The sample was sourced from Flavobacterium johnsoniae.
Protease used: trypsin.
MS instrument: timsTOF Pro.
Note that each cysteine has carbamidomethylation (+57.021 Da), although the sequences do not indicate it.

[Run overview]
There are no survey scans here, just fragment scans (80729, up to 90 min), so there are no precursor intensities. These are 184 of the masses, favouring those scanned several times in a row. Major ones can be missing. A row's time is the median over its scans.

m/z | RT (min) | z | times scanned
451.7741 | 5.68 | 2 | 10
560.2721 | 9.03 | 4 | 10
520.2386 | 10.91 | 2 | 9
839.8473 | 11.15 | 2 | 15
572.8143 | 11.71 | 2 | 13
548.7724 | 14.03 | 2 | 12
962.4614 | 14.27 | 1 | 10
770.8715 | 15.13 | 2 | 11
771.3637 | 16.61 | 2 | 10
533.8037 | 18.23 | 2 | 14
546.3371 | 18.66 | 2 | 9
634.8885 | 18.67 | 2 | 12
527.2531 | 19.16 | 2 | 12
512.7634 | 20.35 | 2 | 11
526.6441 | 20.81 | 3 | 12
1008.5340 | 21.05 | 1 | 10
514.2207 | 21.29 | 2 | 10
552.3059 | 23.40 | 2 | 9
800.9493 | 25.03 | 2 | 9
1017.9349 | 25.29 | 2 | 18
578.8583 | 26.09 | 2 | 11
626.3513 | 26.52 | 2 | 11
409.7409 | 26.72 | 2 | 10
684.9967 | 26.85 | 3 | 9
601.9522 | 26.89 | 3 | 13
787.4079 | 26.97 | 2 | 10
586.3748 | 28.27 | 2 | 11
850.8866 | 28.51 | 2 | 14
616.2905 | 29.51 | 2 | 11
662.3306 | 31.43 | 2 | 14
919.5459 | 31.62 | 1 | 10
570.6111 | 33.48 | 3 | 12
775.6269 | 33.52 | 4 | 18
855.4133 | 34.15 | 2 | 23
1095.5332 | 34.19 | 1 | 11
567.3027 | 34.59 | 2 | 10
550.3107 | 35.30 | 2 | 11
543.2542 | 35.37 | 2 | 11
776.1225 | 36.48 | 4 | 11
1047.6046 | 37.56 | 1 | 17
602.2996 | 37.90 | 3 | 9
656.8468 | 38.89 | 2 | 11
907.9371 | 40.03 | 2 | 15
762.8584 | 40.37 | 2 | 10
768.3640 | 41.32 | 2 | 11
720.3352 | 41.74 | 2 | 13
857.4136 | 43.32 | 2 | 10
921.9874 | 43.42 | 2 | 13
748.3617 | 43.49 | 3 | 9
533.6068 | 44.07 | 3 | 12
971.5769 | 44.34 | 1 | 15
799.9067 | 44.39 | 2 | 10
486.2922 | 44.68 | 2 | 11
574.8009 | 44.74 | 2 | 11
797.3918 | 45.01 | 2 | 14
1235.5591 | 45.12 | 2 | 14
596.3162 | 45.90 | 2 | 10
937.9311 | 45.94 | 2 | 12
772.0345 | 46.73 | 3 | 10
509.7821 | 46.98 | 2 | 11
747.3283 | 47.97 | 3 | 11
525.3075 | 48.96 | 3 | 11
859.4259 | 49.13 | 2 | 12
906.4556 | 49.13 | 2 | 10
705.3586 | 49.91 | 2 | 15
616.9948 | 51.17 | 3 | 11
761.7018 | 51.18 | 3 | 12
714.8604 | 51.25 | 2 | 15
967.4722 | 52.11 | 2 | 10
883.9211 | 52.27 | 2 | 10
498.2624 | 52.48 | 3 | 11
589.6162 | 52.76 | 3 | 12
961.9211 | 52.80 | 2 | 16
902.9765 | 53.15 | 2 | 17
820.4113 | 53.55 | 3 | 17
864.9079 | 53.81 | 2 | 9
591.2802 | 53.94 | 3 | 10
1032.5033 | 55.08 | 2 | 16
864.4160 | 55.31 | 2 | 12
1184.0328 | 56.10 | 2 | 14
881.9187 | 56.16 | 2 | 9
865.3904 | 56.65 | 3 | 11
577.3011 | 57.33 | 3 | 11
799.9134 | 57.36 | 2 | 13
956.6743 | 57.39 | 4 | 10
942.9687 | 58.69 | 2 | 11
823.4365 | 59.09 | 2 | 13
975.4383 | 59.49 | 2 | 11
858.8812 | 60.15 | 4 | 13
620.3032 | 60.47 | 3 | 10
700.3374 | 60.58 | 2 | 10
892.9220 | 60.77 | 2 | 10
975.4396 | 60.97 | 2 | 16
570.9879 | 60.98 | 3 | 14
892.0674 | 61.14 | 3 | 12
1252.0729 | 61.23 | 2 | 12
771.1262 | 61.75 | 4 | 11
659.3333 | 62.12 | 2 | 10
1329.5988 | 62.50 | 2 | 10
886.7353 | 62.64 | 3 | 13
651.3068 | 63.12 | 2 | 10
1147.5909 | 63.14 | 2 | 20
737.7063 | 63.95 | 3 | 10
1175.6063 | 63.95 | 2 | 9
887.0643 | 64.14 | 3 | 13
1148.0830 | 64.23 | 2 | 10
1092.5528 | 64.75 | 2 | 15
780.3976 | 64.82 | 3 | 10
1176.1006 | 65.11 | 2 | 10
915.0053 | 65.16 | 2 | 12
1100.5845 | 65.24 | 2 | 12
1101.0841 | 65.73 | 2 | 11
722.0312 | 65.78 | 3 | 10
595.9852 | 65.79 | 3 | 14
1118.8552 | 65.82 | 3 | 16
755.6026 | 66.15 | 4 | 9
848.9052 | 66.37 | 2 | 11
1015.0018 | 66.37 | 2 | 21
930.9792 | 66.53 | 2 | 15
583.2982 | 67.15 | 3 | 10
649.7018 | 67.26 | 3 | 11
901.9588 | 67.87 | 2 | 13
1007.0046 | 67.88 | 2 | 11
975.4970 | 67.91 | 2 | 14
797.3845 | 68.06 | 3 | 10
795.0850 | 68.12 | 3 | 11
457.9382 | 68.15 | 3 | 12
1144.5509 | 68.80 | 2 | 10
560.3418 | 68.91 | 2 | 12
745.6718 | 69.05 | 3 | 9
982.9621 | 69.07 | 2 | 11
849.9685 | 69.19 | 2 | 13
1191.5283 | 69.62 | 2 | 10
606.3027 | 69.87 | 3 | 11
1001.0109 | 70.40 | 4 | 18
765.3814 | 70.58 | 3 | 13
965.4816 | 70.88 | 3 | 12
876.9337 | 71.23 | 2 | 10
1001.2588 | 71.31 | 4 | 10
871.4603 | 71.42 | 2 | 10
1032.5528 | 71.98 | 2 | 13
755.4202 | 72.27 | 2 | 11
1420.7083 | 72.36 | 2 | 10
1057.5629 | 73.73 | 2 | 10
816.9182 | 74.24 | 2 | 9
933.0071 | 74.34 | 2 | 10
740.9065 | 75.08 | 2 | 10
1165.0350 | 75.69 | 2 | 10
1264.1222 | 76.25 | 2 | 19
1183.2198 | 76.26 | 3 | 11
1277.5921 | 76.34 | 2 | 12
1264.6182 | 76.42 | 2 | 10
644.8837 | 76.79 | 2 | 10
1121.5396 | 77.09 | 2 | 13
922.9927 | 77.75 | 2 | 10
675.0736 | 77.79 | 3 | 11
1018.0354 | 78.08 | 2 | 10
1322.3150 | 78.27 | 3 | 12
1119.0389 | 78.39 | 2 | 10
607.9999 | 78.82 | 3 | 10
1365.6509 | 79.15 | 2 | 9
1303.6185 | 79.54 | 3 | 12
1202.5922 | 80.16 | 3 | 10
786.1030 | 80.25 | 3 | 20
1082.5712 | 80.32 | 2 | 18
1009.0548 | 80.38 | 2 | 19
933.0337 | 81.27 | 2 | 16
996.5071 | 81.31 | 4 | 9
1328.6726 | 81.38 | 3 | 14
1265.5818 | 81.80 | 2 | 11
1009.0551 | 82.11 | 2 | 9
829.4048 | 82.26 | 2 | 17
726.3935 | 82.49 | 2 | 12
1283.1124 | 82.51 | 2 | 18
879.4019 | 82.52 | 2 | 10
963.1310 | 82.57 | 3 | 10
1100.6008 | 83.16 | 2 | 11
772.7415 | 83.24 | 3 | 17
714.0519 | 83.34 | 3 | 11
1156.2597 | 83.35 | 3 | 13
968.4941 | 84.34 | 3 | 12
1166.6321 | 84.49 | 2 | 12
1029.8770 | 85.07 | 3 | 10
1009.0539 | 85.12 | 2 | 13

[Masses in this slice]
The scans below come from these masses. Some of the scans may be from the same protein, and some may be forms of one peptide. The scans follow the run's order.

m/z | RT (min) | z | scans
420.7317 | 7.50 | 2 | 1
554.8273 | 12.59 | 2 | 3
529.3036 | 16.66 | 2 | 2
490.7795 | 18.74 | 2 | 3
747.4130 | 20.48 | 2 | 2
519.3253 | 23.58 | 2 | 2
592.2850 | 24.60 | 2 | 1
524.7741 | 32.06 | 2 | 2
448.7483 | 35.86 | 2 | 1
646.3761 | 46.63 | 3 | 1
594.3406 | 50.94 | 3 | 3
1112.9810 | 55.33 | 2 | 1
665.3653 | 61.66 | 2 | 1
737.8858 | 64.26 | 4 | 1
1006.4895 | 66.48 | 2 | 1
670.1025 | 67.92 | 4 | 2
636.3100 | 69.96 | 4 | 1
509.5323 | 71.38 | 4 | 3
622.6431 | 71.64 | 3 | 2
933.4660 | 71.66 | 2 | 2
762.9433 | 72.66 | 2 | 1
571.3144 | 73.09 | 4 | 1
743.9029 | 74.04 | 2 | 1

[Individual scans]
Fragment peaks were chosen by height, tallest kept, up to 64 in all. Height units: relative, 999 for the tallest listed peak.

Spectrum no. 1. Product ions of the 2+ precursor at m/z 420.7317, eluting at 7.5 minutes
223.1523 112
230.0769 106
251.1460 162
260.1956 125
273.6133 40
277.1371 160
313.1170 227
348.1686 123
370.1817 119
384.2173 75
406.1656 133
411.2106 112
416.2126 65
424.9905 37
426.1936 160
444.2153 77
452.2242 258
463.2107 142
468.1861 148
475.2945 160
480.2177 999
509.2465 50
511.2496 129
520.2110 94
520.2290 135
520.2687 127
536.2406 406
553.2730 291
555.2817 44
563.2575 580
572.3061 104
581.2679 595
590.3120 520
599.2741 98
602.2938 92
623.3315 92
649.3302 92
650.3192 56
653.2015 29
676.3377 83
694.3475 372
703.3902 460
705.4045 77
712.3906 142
Likeliest peptide: HLDNTLK, 99%
Protein: Nucleotidyl transferase (Fjoh_0349, A5FN27)
Ions assigned: 260.1956 y2 | 475.2945 y4 | 590.3120 y5 | 703.3902 y6 | 251.1460 b2 | 480.2177 b4 | 581.2679 b5 | 694.3475 b6 | 572.3061 y5-H2O | 348.1686 b3-H2O | 563.2575 b5-H2O | 676.3377 b6-H2O | 223.1523 a2 | 452.2242 a4 | 553.2730 a5 | 230.0769 internal-DN

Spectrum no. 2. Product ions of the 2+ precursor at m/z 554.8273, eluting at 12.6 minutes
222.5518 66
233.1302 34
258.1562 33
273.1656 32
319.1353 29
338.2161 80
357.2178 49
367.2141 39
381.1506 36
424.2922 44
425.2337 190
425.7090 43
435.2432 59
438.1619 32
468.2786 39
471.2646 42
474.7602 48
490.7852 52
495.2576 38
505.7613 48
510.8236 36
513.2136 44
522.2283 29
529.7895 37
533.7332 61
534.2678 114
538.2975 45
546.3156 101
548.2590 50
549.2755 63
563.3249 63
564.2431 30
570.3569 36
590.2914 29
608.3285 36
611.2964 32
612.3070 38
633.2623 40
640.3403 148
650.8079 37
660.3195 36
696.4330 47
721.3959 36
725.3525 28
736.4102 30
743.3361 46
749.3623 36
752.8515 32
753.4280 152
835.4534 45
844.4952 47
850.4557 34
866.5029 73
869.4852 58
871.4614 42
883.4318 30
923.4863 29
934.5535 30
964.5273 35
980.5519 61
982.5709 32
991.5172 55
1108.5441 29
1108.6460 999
Likeliest peptide: KNLIEHNLK, 99%
Protein: HNH endonuclease (SAMN05444388_102204, A0A1M5IQ62)
Ions assigned: 640.3403 y5 | 753.4280 y6 | 866.5029 y7 | 980.5519 y8 | 490.7852 y8++ | 425.2337 b7++ | 357.2178 y3-NH3 | 736.4102 y6-NH3 | 338.2161 b3-H2O | 546.3156 precursor-NH3++ | 1108.6460 precursor | 381.1506 internal-EHN

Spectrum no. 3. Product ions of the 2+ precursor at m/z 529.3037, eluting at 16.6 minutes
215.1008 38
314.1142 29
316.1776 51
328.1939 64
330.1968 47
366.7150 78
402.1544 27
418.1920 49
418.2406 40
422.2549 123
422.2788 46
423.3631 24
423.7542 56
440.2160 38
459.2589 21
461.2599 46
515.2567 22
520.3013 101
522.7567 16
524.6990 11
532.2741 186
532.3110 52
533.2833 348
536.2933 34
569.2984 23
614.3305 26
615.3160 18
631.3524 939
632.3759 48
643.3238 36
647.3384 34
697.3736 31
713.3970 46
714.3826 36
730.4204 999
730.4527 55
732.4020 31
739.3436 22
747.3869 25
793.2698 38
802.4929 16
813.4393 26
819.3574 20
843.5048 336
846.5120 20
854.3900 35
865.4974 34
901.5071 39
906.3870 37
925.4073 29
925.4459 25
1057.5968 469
Likeliest peptide: DVIVVNKDR, 99%
Protein: 3-hydroxyacyl-CoA dehydrogenase, NAD-binding (Fjoh_4753, A5FAL7)
Ions assigned: 418.2406 y3 | 631.3524 y5 | 316.1776 y5++ | 730.4204 y6 | 843.5048 y7 | 422.2549 y7++ | 215.1008 b2 | 515.2567 y4-NH3 | 614.3305 y5-NH3 | 713.3970 y6-NH3 | 520.3013 precursor-H2O++ | 1057.5968 precursor

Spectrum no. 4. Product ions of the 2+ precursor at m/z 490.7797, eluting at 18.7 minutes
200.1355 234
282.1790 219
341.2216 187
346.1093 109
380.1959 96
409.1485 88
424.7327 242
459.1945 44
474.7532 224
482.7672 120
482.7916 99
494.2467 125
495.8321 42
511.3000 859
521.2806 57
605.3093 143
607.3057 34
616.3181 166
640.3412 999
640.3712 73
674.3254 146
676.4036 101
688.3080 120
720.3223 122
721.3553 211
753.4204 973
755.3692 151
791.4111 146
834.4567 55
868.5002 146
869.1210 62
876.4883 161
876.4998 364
Likeliest peptide: NLIEHNLK, 99%
Protein: HNH endonuclease (SAMN05444388_102204, A0A1M5IQ62)
Ions assigned: 511.3000 y4 | 640.3412 y5 | 753.4204 y6 | 341.2216 b3 | 721.3553 b6 | 834.4567 b7 | 200.1355 a2 | 380.1959 internal-IEH

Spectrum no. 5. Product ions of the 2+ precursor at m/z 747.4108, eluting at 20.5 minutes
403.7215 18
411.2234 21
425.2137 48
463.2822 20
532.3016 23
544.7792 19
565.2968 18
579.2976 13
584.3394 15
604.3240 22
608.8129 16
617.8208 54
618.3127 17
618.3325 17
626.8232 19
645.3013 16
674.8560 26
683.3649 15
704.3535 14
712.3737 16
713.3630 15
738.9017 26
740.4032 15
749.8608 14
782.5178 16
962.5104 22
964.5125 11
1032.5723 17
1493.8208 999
Likeliest peptide: NRVVNEHLANSLK, 90%
Protein: 3-hydroxyacyl-CoA dehydrogenase, NAD-binding (Fjoh_4753, A5FAL7)
Ions assigned: 532.3016 y5 | 712.3737 b6 | 425.2137 b7++ | 962.5104 b8 | 617.8208 b11++ | 565.2968 b10-H2O++ | 608.8129 b11-H2O++ | 738.9017 precursor-NH3++

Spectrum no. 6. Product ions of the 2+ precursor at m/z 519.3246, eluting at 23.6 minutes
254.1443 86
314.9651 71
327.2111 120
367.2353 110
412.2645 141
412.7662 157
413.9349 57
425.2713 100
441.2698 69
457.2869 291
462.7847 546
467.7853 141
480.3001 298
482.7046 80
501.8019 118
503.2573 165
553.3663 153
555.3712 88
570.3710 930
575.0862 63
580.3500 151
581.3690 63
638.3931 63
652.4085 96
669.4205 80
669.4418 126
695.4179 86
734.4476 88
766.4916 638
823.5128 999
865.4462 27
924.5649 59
Likeliest peptide: LTGPVIGRPK, 99%
Protein: 3-hydroxyacyl-CoA dehydrogenase, NAD-binding (Fjoh_4753, A5FAL7)
Ions assigned: 457.2869 y4 | 570.3710 y5 | 669.4418 y6 | 766.4916 y7 | 823.5128 y8 | 412.2645 y8++ | 924.5649 y9 | 462.7847 y9++ | 581.3690 b6 | 638.3931 b7 | 652.4085 y6-NH3 | 367.2353 internal-GPVI

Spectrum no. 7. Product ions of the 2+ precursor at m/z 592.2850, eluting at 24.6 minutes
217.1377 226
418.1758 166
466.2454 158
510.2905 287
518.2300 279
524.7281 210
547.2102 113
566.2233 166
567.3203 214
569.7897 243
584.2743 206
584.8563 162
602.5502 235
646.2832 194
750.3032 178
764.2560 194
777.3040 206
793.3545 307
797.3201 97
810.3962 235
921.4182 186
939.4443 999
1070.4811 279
Likeliest peptide: IMEENGYTVK, 99%
Protein: Methyltransferase (SAMN05444388_103433, A0A1M5LG44)
Ions assigned: 510.2905 y4 | 567.3203 y5 | 810.3962 y7 | 939.4443 y8 | 1070.4811 y9 | 921.4182 y8-H2O | 217.1377 a2

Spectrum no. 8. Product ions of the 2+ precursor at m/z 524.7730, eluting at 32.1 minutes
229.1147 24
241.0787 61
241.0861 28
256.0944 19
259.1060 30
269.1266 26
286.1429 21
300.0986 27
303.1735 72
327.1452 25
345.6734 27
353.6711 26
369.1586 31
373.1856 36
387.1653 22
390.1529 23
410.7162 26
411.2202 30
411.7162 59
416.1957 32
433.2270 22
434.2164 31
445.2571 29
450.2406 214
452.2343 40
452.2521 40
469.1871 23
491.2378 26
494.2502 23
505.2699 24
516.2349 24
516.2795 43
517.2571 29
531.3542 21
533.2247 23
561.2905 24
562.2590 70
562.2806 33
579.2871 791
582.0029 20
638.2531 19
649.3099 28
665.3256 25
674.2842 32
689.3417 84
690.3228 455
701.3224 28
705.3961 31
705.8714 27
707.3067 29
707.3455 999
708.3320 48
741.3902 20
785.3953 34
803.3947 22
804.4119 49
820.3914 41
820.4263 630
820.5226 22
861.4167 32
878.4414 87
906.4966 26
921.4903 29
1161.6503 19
Likeliest peptide: EVIQEFQR, 99%
Protein: Pyridoxine 5'-phosphate synthase (pdxJ, A5FJ95)
Ions assigned: 303.1735 y2 | 450.2406 y3 | 579.2871 y4 | 707.3455 y5 | 820.4263 y6 | 410.7162 y6++ | 229.1147 b2 | 433.2270 y3-NH3 | 562.2590 y4-NH3 | 689.3417 y5-H2O | 690.3228 y5-NH3 | 803.3947 y6-NH3 | 452.2521 b4-H2O

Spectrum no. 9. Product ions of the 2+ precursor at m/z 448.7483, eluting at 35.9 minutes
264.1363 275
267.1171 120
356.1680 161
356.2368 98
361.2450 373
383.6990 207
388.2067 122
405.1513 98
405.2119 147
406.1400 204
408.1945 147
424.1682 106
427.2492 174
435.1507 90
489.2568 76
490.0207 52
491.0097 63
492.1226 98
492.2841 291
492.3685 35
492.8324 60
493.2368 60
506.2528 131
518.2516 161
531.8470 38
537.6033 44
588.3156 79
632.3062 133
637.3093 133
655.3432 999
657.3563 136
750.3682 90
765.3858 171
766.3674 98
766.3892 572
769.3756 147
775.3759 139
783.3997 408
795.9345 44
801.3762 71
Likeliest peptide: IQYMLTK, 90%
Protein: 3-hydroxyacyl-CoA dehydrogenase, NAD-binding (Fjoh_4753, A5FAL7)
Ions assigned: 361.2450 y3 | 492.2841 y4 | 655.3432 y5 | 783.3997 y6 | 405.2119 b3 | 765.3858 y6-H2O | 766.3892 y6-NH3 | 383.6990 y6-NH3++ | 518.2516 b4-H2O | 632.3062 b5-NH3 | 408.1945 internal-YML

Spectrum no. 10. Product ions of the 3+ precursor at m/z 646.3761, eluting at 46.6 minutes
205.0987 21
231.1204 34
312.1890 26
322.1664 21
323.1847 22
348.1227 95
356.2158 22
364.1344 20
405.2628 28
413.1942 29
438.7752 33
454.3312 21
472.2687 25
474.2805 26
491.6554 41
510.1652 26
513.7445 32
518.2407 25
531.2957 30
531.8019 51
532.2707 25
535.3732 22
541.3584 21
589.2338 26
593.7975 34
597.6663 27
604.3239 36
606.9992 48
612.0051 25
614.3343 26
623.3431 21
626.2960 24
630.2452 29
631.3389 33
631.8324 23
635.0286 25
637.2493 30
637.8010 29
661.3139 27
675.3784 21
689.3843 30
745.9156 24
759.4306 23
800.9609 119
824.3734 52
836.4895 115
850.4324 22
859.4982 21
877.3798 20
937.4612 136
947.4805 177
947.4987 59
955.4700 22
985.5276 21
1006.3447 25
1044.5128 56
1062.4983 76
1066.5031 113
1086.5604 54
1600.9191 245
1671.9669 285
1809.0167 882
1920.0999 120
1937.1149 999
Likeliest peptide: KHALLLAEAGYTQPIRR, 90%
Protein: 3-hydroxyacyl-CoA dehydrogenase, NAD-binding (Fjoh_4753, A5FAL7)
Ions assigned: 541.3584 y4 | 531.2957 y9++ | 631.3389 y11++ | 1600.9191 y14 | 800.9609 y14++ | 1671.9669 y15 | 836.4895 y15++ | 1809.0167 y16 | 438.7752 b8++ | 474.2805 b9++ | 859.4982 b8-NH3 | 1937.1149 precursor
Likely interfering peptide: IIEIYGPESSGK (2+), giving 356.2158 b3 | 661.3139 y7 | 689.3843 b6 | 937.4612 y9 | 1066.5031 y10

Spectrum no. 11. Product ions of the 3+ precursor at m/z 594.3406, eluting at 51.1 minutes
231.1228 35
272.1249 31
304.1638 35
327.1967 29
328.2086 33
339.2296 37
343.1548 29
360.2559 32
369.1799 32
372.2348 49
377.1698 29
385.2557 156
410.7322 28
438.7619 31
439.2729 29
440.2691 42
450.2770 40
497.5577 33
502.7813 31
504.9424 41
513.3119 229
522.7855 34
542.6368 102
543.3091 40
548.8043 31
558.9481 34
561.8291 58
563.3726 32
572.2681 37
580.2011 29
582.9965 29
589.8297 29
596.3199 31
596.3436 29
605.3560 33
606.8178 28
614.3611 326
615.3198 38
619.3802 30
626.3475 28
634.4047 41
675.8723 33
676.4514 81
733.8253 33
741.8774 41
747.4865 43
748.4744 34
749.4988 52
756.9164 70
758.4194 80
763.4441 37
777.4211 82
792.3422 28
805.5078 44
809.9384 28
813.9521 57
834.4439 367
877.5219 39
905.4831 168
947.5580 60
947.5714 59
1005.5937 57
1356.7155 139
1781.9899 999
Likeliest peptide: KHALLLAEAGYTQPIR, 99%
Protein: 3-hydroxyacyl-CoA dehydrogenase, NAD-binding (Fjoh_4753, A5FAL7)
Ions assigned: 385.2557 y3 | 513.3119 y4 | 614.3611 y5 | 777.4211 y6 | 834.4439 y7 | 905.4831 y8 | 758.4194 y14++ | 450.2770 b4 | 563.3726 b5 | 676.4514 b6 | 747.4865 b7 | 438.7619 b8++ | 947.5714 b9 | 596.3436 y5-H2O | 626.3475 b12-NH3++ | 272.1249 internal-AEA

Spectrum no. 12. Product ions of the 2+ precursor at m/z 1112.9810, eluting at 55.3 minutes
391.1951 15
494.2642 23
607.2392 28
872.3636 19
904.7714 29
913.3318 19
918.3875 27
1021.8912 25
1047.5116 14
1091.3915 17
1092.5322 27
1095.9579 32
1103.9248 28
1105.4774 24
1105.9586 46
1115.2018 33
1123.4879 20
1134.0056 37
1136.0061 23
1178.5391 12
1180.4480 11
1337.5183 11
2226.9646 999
Likeliest peptide: SEDFQQHFCGTHFFNPAR, 60%
Protein: 3-hydroxyacyl-CoA dehydrogenase, NAD-binding (Fjoh_4753, A5FAL7), if the peptide is right
Ions assigned: 607.2392 b5 | 872.3636 b7 | 1337.5183 b11

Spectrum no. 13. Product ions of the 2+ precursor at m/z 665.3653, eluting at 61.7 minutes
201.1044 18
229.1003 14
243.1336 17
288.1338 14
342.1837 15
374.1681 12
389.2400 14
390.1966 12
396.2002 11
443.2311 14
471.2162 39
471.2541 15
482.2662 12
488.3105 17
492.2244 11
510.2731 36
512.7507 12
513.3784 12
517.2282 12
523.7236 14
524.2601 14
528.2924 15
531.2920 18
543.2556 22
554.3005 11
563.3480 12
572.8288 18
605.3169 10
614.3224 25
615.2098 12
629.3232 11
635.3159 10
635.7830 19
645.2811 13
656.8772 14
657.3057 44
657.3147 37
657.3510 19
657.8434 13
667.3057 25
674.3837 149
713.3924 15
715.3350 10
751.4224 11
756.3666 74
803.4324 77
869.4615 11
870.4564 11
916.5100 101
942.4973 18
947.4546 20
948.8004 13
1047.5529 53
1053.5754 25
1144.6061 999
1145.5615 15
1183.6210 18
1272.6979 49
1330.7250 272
Likeliest peptide: GKPMIEWVIEK, 99%
Protein: Nucleotidyl transferase (Fjoh_0349, A5FN27)
Ions assigned: 389.2400 y3 | 488.3105 y4 | 674.3837 y5 | 803.4324 y6 | 916.5100 y7 | 1047.5529 y8 | 1144.6061 y9 | 1272.6979 y10 | 471.2541 b8++ | 1183.6210 b10 | 657.3510 y5-NH3 | 396.2002 b4-H2O | 510.2731 b5-NH3 | 201.1044 internal-PM-CO | 229.1003 internal-PM | 243.1336 internal-IE | 342.1837 internal-PMI | 657.3057 internal-PMIEW

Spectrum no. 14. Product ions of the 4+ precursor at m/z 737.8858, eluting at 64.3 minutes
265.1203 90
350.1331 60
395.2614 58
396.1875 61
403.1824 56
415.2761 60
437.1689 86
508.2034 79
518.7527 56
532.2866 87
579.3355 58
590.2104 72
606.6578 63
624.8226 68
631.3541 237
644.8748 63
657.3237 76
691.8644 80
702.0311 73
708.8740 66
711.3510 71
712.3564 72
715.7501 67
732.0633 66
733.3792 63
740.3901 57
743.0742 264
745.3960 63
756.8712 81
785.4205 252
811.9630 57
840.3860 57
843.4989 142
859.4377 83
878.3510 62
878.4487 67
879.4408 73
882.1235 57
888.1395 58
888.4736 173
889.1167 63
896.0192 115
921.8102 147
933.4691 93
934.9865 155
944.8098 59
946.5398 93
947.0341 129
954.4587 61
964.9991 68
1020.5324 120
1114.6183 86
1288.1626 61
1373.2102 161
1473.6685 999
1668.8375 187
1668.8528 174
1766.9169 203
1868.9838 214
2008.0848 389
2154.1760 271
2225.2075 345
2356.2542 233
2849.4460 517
Likeliest peptide: VSTSGYEAFDTGLLQHGKDVIVVNKDR, 90%
Protein: 3-hydroxyacyl-CoA dehydrogenase, NAD-binding (Fjoh_4753, A5FAL7)
Ions assigned: 532.2866 y4 | 631.3541 y5 | 843.4989 y7 | 896.0192 y16++ | 946.5398 y17++ | 2154.1760 y19 | 2225.2075 y20 | 785.4205 y21+++ | 2849.4460 y26 | 1373.2102 y25-NH3++ | 733.3792 precursor-H2O++++ | 350.1331 internal-GYE | 437.1689 internal-SGYE | 947.0341 y17++ M+1

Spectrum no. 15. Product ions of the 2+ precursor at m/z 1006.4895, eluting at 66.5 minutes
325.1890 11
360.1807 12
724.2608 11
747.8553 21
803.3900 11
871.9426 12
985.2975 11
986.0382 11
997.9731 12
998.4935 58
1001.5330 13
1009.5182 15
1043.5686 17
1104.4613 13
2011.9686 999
Likeliest peptide: IELYTEAFAHQYDLGNK, 60%
Protein: Pyridoxine 5'-phosphate synthase (pdxJ, A5FJ95), if the peptide is right
Ions assigned: 997.9731 precursor-NH3++ | 2011.9686 precursor

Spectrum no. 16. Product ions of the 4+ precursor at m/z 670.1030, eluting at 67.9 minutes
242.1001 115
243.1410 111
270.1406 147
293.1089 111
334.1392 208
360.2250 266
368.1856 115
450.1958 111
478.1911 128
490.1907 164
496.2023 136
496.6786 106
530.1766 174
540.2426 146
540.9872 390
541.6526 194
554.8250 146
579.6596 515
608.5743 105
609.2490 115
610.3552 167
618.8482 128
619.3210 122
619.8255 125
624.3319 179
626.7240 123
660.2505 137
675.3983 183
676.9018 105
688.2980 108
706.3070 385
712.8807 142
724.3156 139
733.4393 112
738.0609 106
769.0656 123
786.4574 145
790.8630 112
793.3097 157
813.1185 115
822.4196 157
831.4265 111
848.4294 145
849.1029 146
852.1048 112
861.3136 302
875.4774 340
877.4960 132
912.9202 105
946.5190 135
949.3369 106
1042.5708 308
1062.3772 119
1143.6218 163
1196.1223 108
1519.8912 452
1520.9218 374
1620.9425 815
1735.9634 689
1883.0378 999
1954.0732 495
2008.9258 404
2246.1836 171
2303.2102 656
Compared with scan 14, this peptide measures about 271.13 Da lighter. Moved by the same mass: scan 14's y5 to 360.2250 (y3 here), y19 to 1883.0378 (y17 here), y20 to 1954.0732 (y18 here).
Likeliest peptide: VSTSGYEAFDTGLLQHGKDVIVVNK, 99%
Protein: 3-hydroxyacyl-CoA dehydrogenase, NAD-binding (Fjoh_4753, A5FAL7)
Ions assigned: 360.2250 y3 | 554.8250 y10++ | 618.8482 y11++ | 675.3983 y12++ | 1519.8912 y14 | 1620.9425 y15 | 540.9872 y15+++ | 1735.9634 y16 | 1883.0378 y17 | 1954.0732 y18 | 2246.1836 y20 | 2303.2102 y21 | 724.3156 b7 | 270.1406 b3-H2O | 706.3070 b7-H2O | 334.1392 internal-AFD

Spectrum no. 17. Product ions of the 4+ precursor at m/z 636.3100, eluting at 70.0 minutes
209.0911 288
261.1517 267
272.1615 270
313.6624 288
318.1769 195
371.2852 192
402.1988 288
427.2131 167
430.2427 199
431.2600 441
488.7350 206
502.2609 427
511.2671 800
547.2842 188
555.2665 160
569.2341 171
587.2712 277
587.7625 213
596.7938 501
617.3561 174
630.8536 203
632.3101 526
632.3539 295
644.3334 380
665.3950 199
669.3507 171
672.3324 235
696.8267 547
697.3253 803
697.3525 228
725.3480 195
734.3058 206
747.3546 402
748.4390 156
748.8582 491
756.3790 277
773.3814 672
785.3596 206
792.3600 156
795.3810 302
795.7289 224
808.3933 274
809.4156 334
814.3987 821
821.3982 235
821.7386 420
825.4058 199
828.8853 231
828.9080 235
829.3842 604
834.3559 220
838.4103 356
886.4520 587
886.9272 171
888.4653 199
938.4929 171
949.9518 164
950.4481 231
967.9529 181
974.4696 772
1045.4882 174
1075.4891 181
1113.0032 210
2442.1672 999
Likeliest peptide: TGTDRIELYTEAFAHQYDLGNK, 99%
Protein: Pyridoxine 5'-phosphate synthase (pdxJ, A5FJ95)
Ions assigned: 261.1517 y2 | 318.1769 y3 | 431.2600 y4 | 974.4696 y8 | 1045.4882 y9 | 596.7938 y10++ | 632.3101 y11++ | 696.8267 y12++ | 747.3546 y13++ | 828.8853 y14++ | 949.9518 y16++ | 795.3810 y20+++ | 814.3987 y21+++ | 644.3334 b6 | 773.3814 b7 | 886.4520 b8 | 313.6624 b6-H2O++ | 697.3253 y12++ M+1 | 950.4481 y16++ M+1

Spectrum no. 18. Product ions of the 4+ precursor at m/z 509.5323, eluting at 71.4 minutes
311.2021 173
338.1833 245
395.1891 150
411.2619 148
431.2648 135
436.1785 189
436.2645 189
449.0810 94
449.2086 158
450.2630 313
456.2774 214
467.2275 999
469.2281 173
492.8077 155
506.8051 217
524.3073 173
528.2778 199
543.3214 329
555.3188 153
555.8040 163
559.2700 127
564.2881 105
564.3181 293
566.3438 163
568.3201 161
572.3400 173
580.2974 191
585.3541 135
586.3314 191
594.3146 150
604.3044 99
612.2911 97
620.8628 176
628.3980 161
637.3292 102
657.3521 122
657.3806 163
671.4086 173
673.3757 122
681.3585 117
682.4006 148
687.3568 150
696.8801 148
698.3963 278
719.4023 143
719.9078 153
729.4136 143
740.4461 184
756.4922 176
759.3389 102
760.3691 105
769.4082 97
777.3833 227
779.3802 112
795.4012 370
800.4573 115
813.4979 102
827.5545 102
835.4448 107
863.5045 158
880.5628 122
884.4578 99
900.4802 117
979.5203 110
Likeliest peptide: KVDKDILSLDLNTLEYR, 99%
Protein: 3-hydroxyacyl-CoA dehydrogenase, NAD-binding (Fjoh_4753, A5FAL7)
Ions assigned: 338.1833 y2 | 467.2275 y3 | 681.3585 y5 | 795.4012 y6 | 450.2630 b8++ | 506.8051 b9++ | 564.3181 b10++ | 620.8628 b11++ | 449.2086 y3-H2O | 777.3833 y6-H2O | 568.3201 b5-H2O | 555.3188 b10-H2O++ | 555.8040 b10-NH3++ | 719.4023 b13-H2O++ | 719.9078 b13-H2O++ M+1

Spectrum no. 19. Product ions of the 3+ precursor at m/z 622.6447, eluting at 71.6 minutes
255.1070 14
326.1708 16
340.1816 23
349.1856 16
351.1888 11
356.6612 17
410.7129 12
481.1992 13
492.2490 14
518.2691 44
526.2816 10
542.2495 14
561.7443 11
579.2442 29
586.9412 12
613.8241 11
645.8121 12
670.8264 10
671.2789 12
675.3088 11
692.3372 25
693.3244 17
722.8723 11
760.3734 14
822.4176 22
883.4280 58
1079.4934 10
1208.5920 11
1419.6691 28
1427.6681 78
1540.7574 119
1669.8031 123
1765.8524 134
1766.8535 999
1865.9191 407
Likeliest peptide: VPEISDELYKIDDAMK, 99%
Protein: 3-hydroxyacyl-CoA dehydrogenase, NAD-binding (Fjoh_4753, A5FAL7)
Ions assigned: 349.1856 y3 | 579.2442 y5 | 692.3372 y6 | 410.7129 y7++ | 492.2490 y8++ | 670.8264 y11++ | 1427.6681 y12 | 1540.7574 y13 | 1669.8031 y14 | 1766.8535 y15 | 326.1708 b3 | 526.2816 b5 | 883.4280 b8 | 675.3088 y6-NH3 | 1208.5920 y10-NH3 | 1865.9191 precursor | 542.2495 internal-PEISD

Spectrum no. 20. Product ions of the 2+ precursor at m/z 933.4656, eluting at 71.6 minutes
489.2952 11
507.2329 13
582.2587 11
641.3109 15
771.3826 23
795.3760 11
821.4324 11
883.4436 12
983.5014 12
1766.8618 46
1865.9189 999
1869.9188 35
Likeliest peptide: VPEISDELYKIDDAMK, 60%
Protein: 3-hydroxyacyl-CoA dehydrogenase, NAD-binding (Fjoh_4753, A5FAL7), if the peptide is right
Ions assigned: 983.5014 y8 | 1766.8618 y15 | 641.3109 b6 | 883.4436 b8 | 1865.9189 precursor

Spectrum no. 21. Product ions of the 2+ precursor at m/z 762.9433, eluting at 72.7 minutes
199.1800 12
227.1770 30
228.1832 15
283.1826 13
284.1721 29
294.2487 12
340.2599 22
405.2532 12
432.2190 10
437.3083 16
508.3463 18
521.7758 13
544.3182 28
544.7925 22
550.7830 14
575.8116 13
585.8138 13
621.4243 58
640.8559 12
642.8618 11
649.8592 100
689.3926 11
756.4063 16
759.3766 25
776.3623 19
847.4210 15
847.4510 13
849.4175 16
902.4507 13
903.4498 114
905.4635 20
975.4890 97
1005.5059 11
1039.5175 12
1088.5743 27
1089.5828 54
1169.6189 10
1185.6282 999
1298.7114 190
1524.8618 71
Likeliest peptide: IIIPLAGSSEIFHK, 99%
Protein: Nucleotidyl transferase (Fjoh_0349, A5FN27)
Ions assigned: 284.1721 y2 | 975.4890 y9 | 1088.5743 y10 | 544.7925 y10++ | 1185.6282 y11 | 1298.7114 y12 | 649.8592 y12++ | 227.1770 b2 | 340.2599 b3 | 437.3083 b4 | 640.8559 y12-H2O++ | 199.1800 a2

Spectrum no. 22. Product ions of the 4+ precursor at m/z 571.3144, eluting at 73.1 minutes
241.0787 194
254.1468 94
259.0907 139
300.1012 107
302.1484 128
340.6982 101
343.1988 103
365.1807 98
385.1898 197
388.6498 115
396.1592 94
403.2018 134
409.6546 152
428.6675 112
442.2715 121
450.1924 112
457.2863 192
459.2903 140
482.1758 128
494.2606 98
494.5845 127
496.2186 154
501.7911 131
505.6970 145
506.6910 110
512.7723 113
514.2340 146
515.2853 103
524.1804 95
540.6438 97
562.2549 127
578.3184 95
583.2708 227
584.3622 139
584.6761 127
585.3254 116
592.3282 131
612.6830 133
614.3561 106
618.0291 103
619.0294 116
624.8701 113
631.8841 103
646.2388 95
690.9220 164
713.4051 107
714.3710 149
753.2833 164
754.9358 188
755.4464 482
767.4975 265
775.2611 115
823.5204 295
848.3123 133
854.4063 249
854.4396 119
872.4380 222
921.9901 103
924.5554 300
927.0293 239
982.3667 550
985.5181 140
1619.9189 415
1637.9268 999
Against scan 6, this peptide measures about 1244.59 Da heavier. Shared peaks include that scan's y4, y8 and y9.
Likeliest peptide: EMGLTIEEVDKLTGPVIGRPK, 90%
Protein: 3-hydroxyacyl-CoA dehydrogenase, NAD-binding (Fjoh_4753, A5FAL7)
Ions assigned: 457.2863 y4 | 823.5204 y8 | 924.5554 y9 | 754.9358 y14++ | 1637.9268 y15 | 618.0291 y17+++ | 631.8841 y12-H2O++ | 1619.9189 y15-H2O | 300.1012 b3-H2O | 514.2340 b5-H2O | 343.1988 internal-VDK | 403.2018 internal-MGLT

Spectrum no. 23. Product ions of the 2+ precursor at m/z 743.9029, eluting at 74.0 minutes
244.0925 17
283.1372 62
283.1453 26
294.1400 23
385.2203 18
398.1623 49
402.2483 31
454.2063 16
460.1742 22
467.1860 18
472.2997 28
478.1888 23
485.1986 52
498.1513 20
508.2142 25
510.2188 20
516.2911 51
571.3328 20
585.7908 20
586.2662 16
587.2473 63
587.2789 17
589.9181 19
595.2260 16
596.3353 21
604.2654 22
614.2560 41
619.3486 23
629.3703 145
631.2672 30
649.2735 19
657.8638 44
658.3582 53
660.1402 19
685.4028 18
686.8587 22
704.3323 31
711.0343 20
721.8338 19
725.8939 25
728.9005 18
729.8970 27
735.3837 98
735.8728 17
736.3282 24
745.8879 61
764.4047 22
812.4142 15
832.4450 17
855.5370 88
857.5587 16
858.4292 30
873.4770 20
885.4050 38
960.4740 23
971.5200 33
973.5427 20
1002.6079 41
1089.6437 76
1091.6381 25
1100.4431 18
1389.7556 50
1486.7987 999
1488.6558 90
Likeliest peptide: PGQDSFIILNNIR, 99%
Protein: 3-hydroxyacyl-CoA dehydrogenase, NAD-binding (Fjoh_4753, A5FAL7)
Ions assigned: 402.2483 y3 | 516.2911 y4 | 629.3703 y5 | 855.5370 y7 | 1002.6079 y8 | 1089.6437 y9 | 1389.7556 y12 | 283.1372 b3 | 398.1623 b4 | 485.1986 b5 | 858.4292 b8 | 971.5200 b9 | 385.2203 y3-NH3 | 657.8638 y11-H2O++ | 658.3582 y11-NH3++ | 686.8587 y12-NH3++ | 467.1860 b5-H2O | 614.2560 b6-H2O | 735.3837 precursor-NH3++ | 1486.7987 precursor | 478.1888 internal-QDSF

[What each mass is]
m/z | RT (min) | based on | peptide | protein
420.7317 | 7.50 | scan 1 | HLDNTLK | Nucleotidyl transferase (A5FN27)
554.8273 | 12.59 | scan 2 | KNLIEHNLK | HNH endonuclease (A0A1M5IQ62)
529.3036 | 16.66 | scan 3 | DVIVVNKDR | 3-hydroxyacyl-CoA dehydrogenase, NAD-binding (A5FAL7)
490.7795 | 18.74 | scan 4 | NLIEHNLK | HNH endonuclease (A0A1M5IQ62)
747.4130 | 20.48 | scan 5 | NRVVNEHLANSLK | 3-hydroxyacyl-CoA dehydrogenase, NAD-binding (A5FAL7)
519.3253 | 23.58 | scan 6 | LTGPVIGRPK | 3-hydroxyacyl-CoA dehydrogenase, NAD-binding (A5FAL7)
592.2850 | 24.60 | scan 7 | IMEENGYTVK | Methyltransferase (A0A1M5LG44)
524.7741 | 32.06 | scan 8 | EVIQEFQR | pdxJ
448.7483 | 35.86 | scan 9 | IQYMLTK | 3-hydroxyacyl-CoA dehydrogenase, NAD-binding (A5FAL7)
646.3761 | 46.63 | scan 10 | KHALLLAEAGYTQPIRR | 3-hydroxyacyl-CoA dehydrogenase, NAD-binding (A5FAL7)
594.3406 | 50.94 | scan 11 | KHALLLAEAGYTQPIR | 3-hydroxyacyl-CoA dehydrogenase, NAD-binding (A5FAL7)
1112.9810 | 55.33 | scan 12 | SEDFQQHFCGTHFFNPAR (uncertain) | 3-hydroxyacyl-CoA dehydrogenase, NAD-binding (A5FAL7), if the peptide is right
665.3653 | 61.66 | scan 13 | GKPMIEWVIEK | Nucleotidyl transferase (A5FN27)
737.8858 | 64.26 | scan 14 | VSTSGYEAFDTGLLQHGKDVIVVNKDR | 3-hydroxyacyl-CoA dehydrogenase, NAD-binding (A5FAL7)
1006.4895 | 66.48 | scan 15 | IELYTEAFAHQYDLGNK (uncertain) | pdxJ, if the peptide is right
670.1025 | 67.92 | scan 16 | VSTSGYEAFDTGLLQHGKDVIVVNK | 3-hydroxyacyl-CoA dehydrogenase, NAD-binding (A5FAL7)
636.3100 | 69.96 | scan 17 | TGTDRIELYTEAFAHQYDLGNK | pdxJ
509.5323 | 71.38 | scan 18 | KVDKDILSLDLNTLEYR | 3-hydroxyacyl-CoA dehydrogenase, NAD-binding (A5FAL7)
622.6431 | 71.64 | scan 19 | VPEISDELYKIDDAMK | 3-hydroxyacyl-CoA dehydrogenase, NAD-binding (A5FAL7)
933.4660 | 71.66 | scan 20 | VPEISDELYKIDDAMK (uncertain) | 3-hydroxyacyl-CoA dehydrogenase, NAD-binding (A5FAL7), if the peptide is right
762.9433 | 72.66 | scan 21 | IIIPLAGSSEIFHK | Nucleotidyl transferase (A5FN27)
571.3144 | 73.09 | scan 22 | EMGLTIEEVDKLTGPVIGRPK | 3-hydroxyacyl-CoA dehydrogenase, NAD-binding (A5FAL7)
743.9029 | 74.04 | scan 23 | PGQDSFIILNNIR | 3-hydroxyacyl-CoA dehydrogenase, NAD-binding (A5FAL7)

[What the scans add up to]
- Scans 1, 13 and 21: 3 peptides of Nucleotidyl transferase (Fjoh_0349, A5FN27). These scans cover residues 4-17, 31-41 and 64-70 of its 240 residues.
- Scans 2 and 4: 2 peptides of HNH endonuclease (SAMN05444388_102204, A0A1M5IQ62). These scans cover residues 131-139 of its 194 residues.
- Scans 3, 5, 6, 9, 10, 11, 14, 16, 18, 19, 22 and 23: 12 peptides of 3-hydroxyacyl-CoA dehydrogenase, NAD-binding (Fjoh_4753, A5FAL7). These scans cover residues 59-71, 227-247, 308-324, 376-391, 460-472, 656-682, 689-705 and 784-790 of its 796 residues. Scans 12 and 20 may belong here too.
- Scans 8 and 17: 2 peptides of Pyridoxine 5'-phosphate synthase (pdxJ, A5FJ95). These scans cover residues 116-123 and 145-166 of its 237 residues. Scan 15 may belong here too.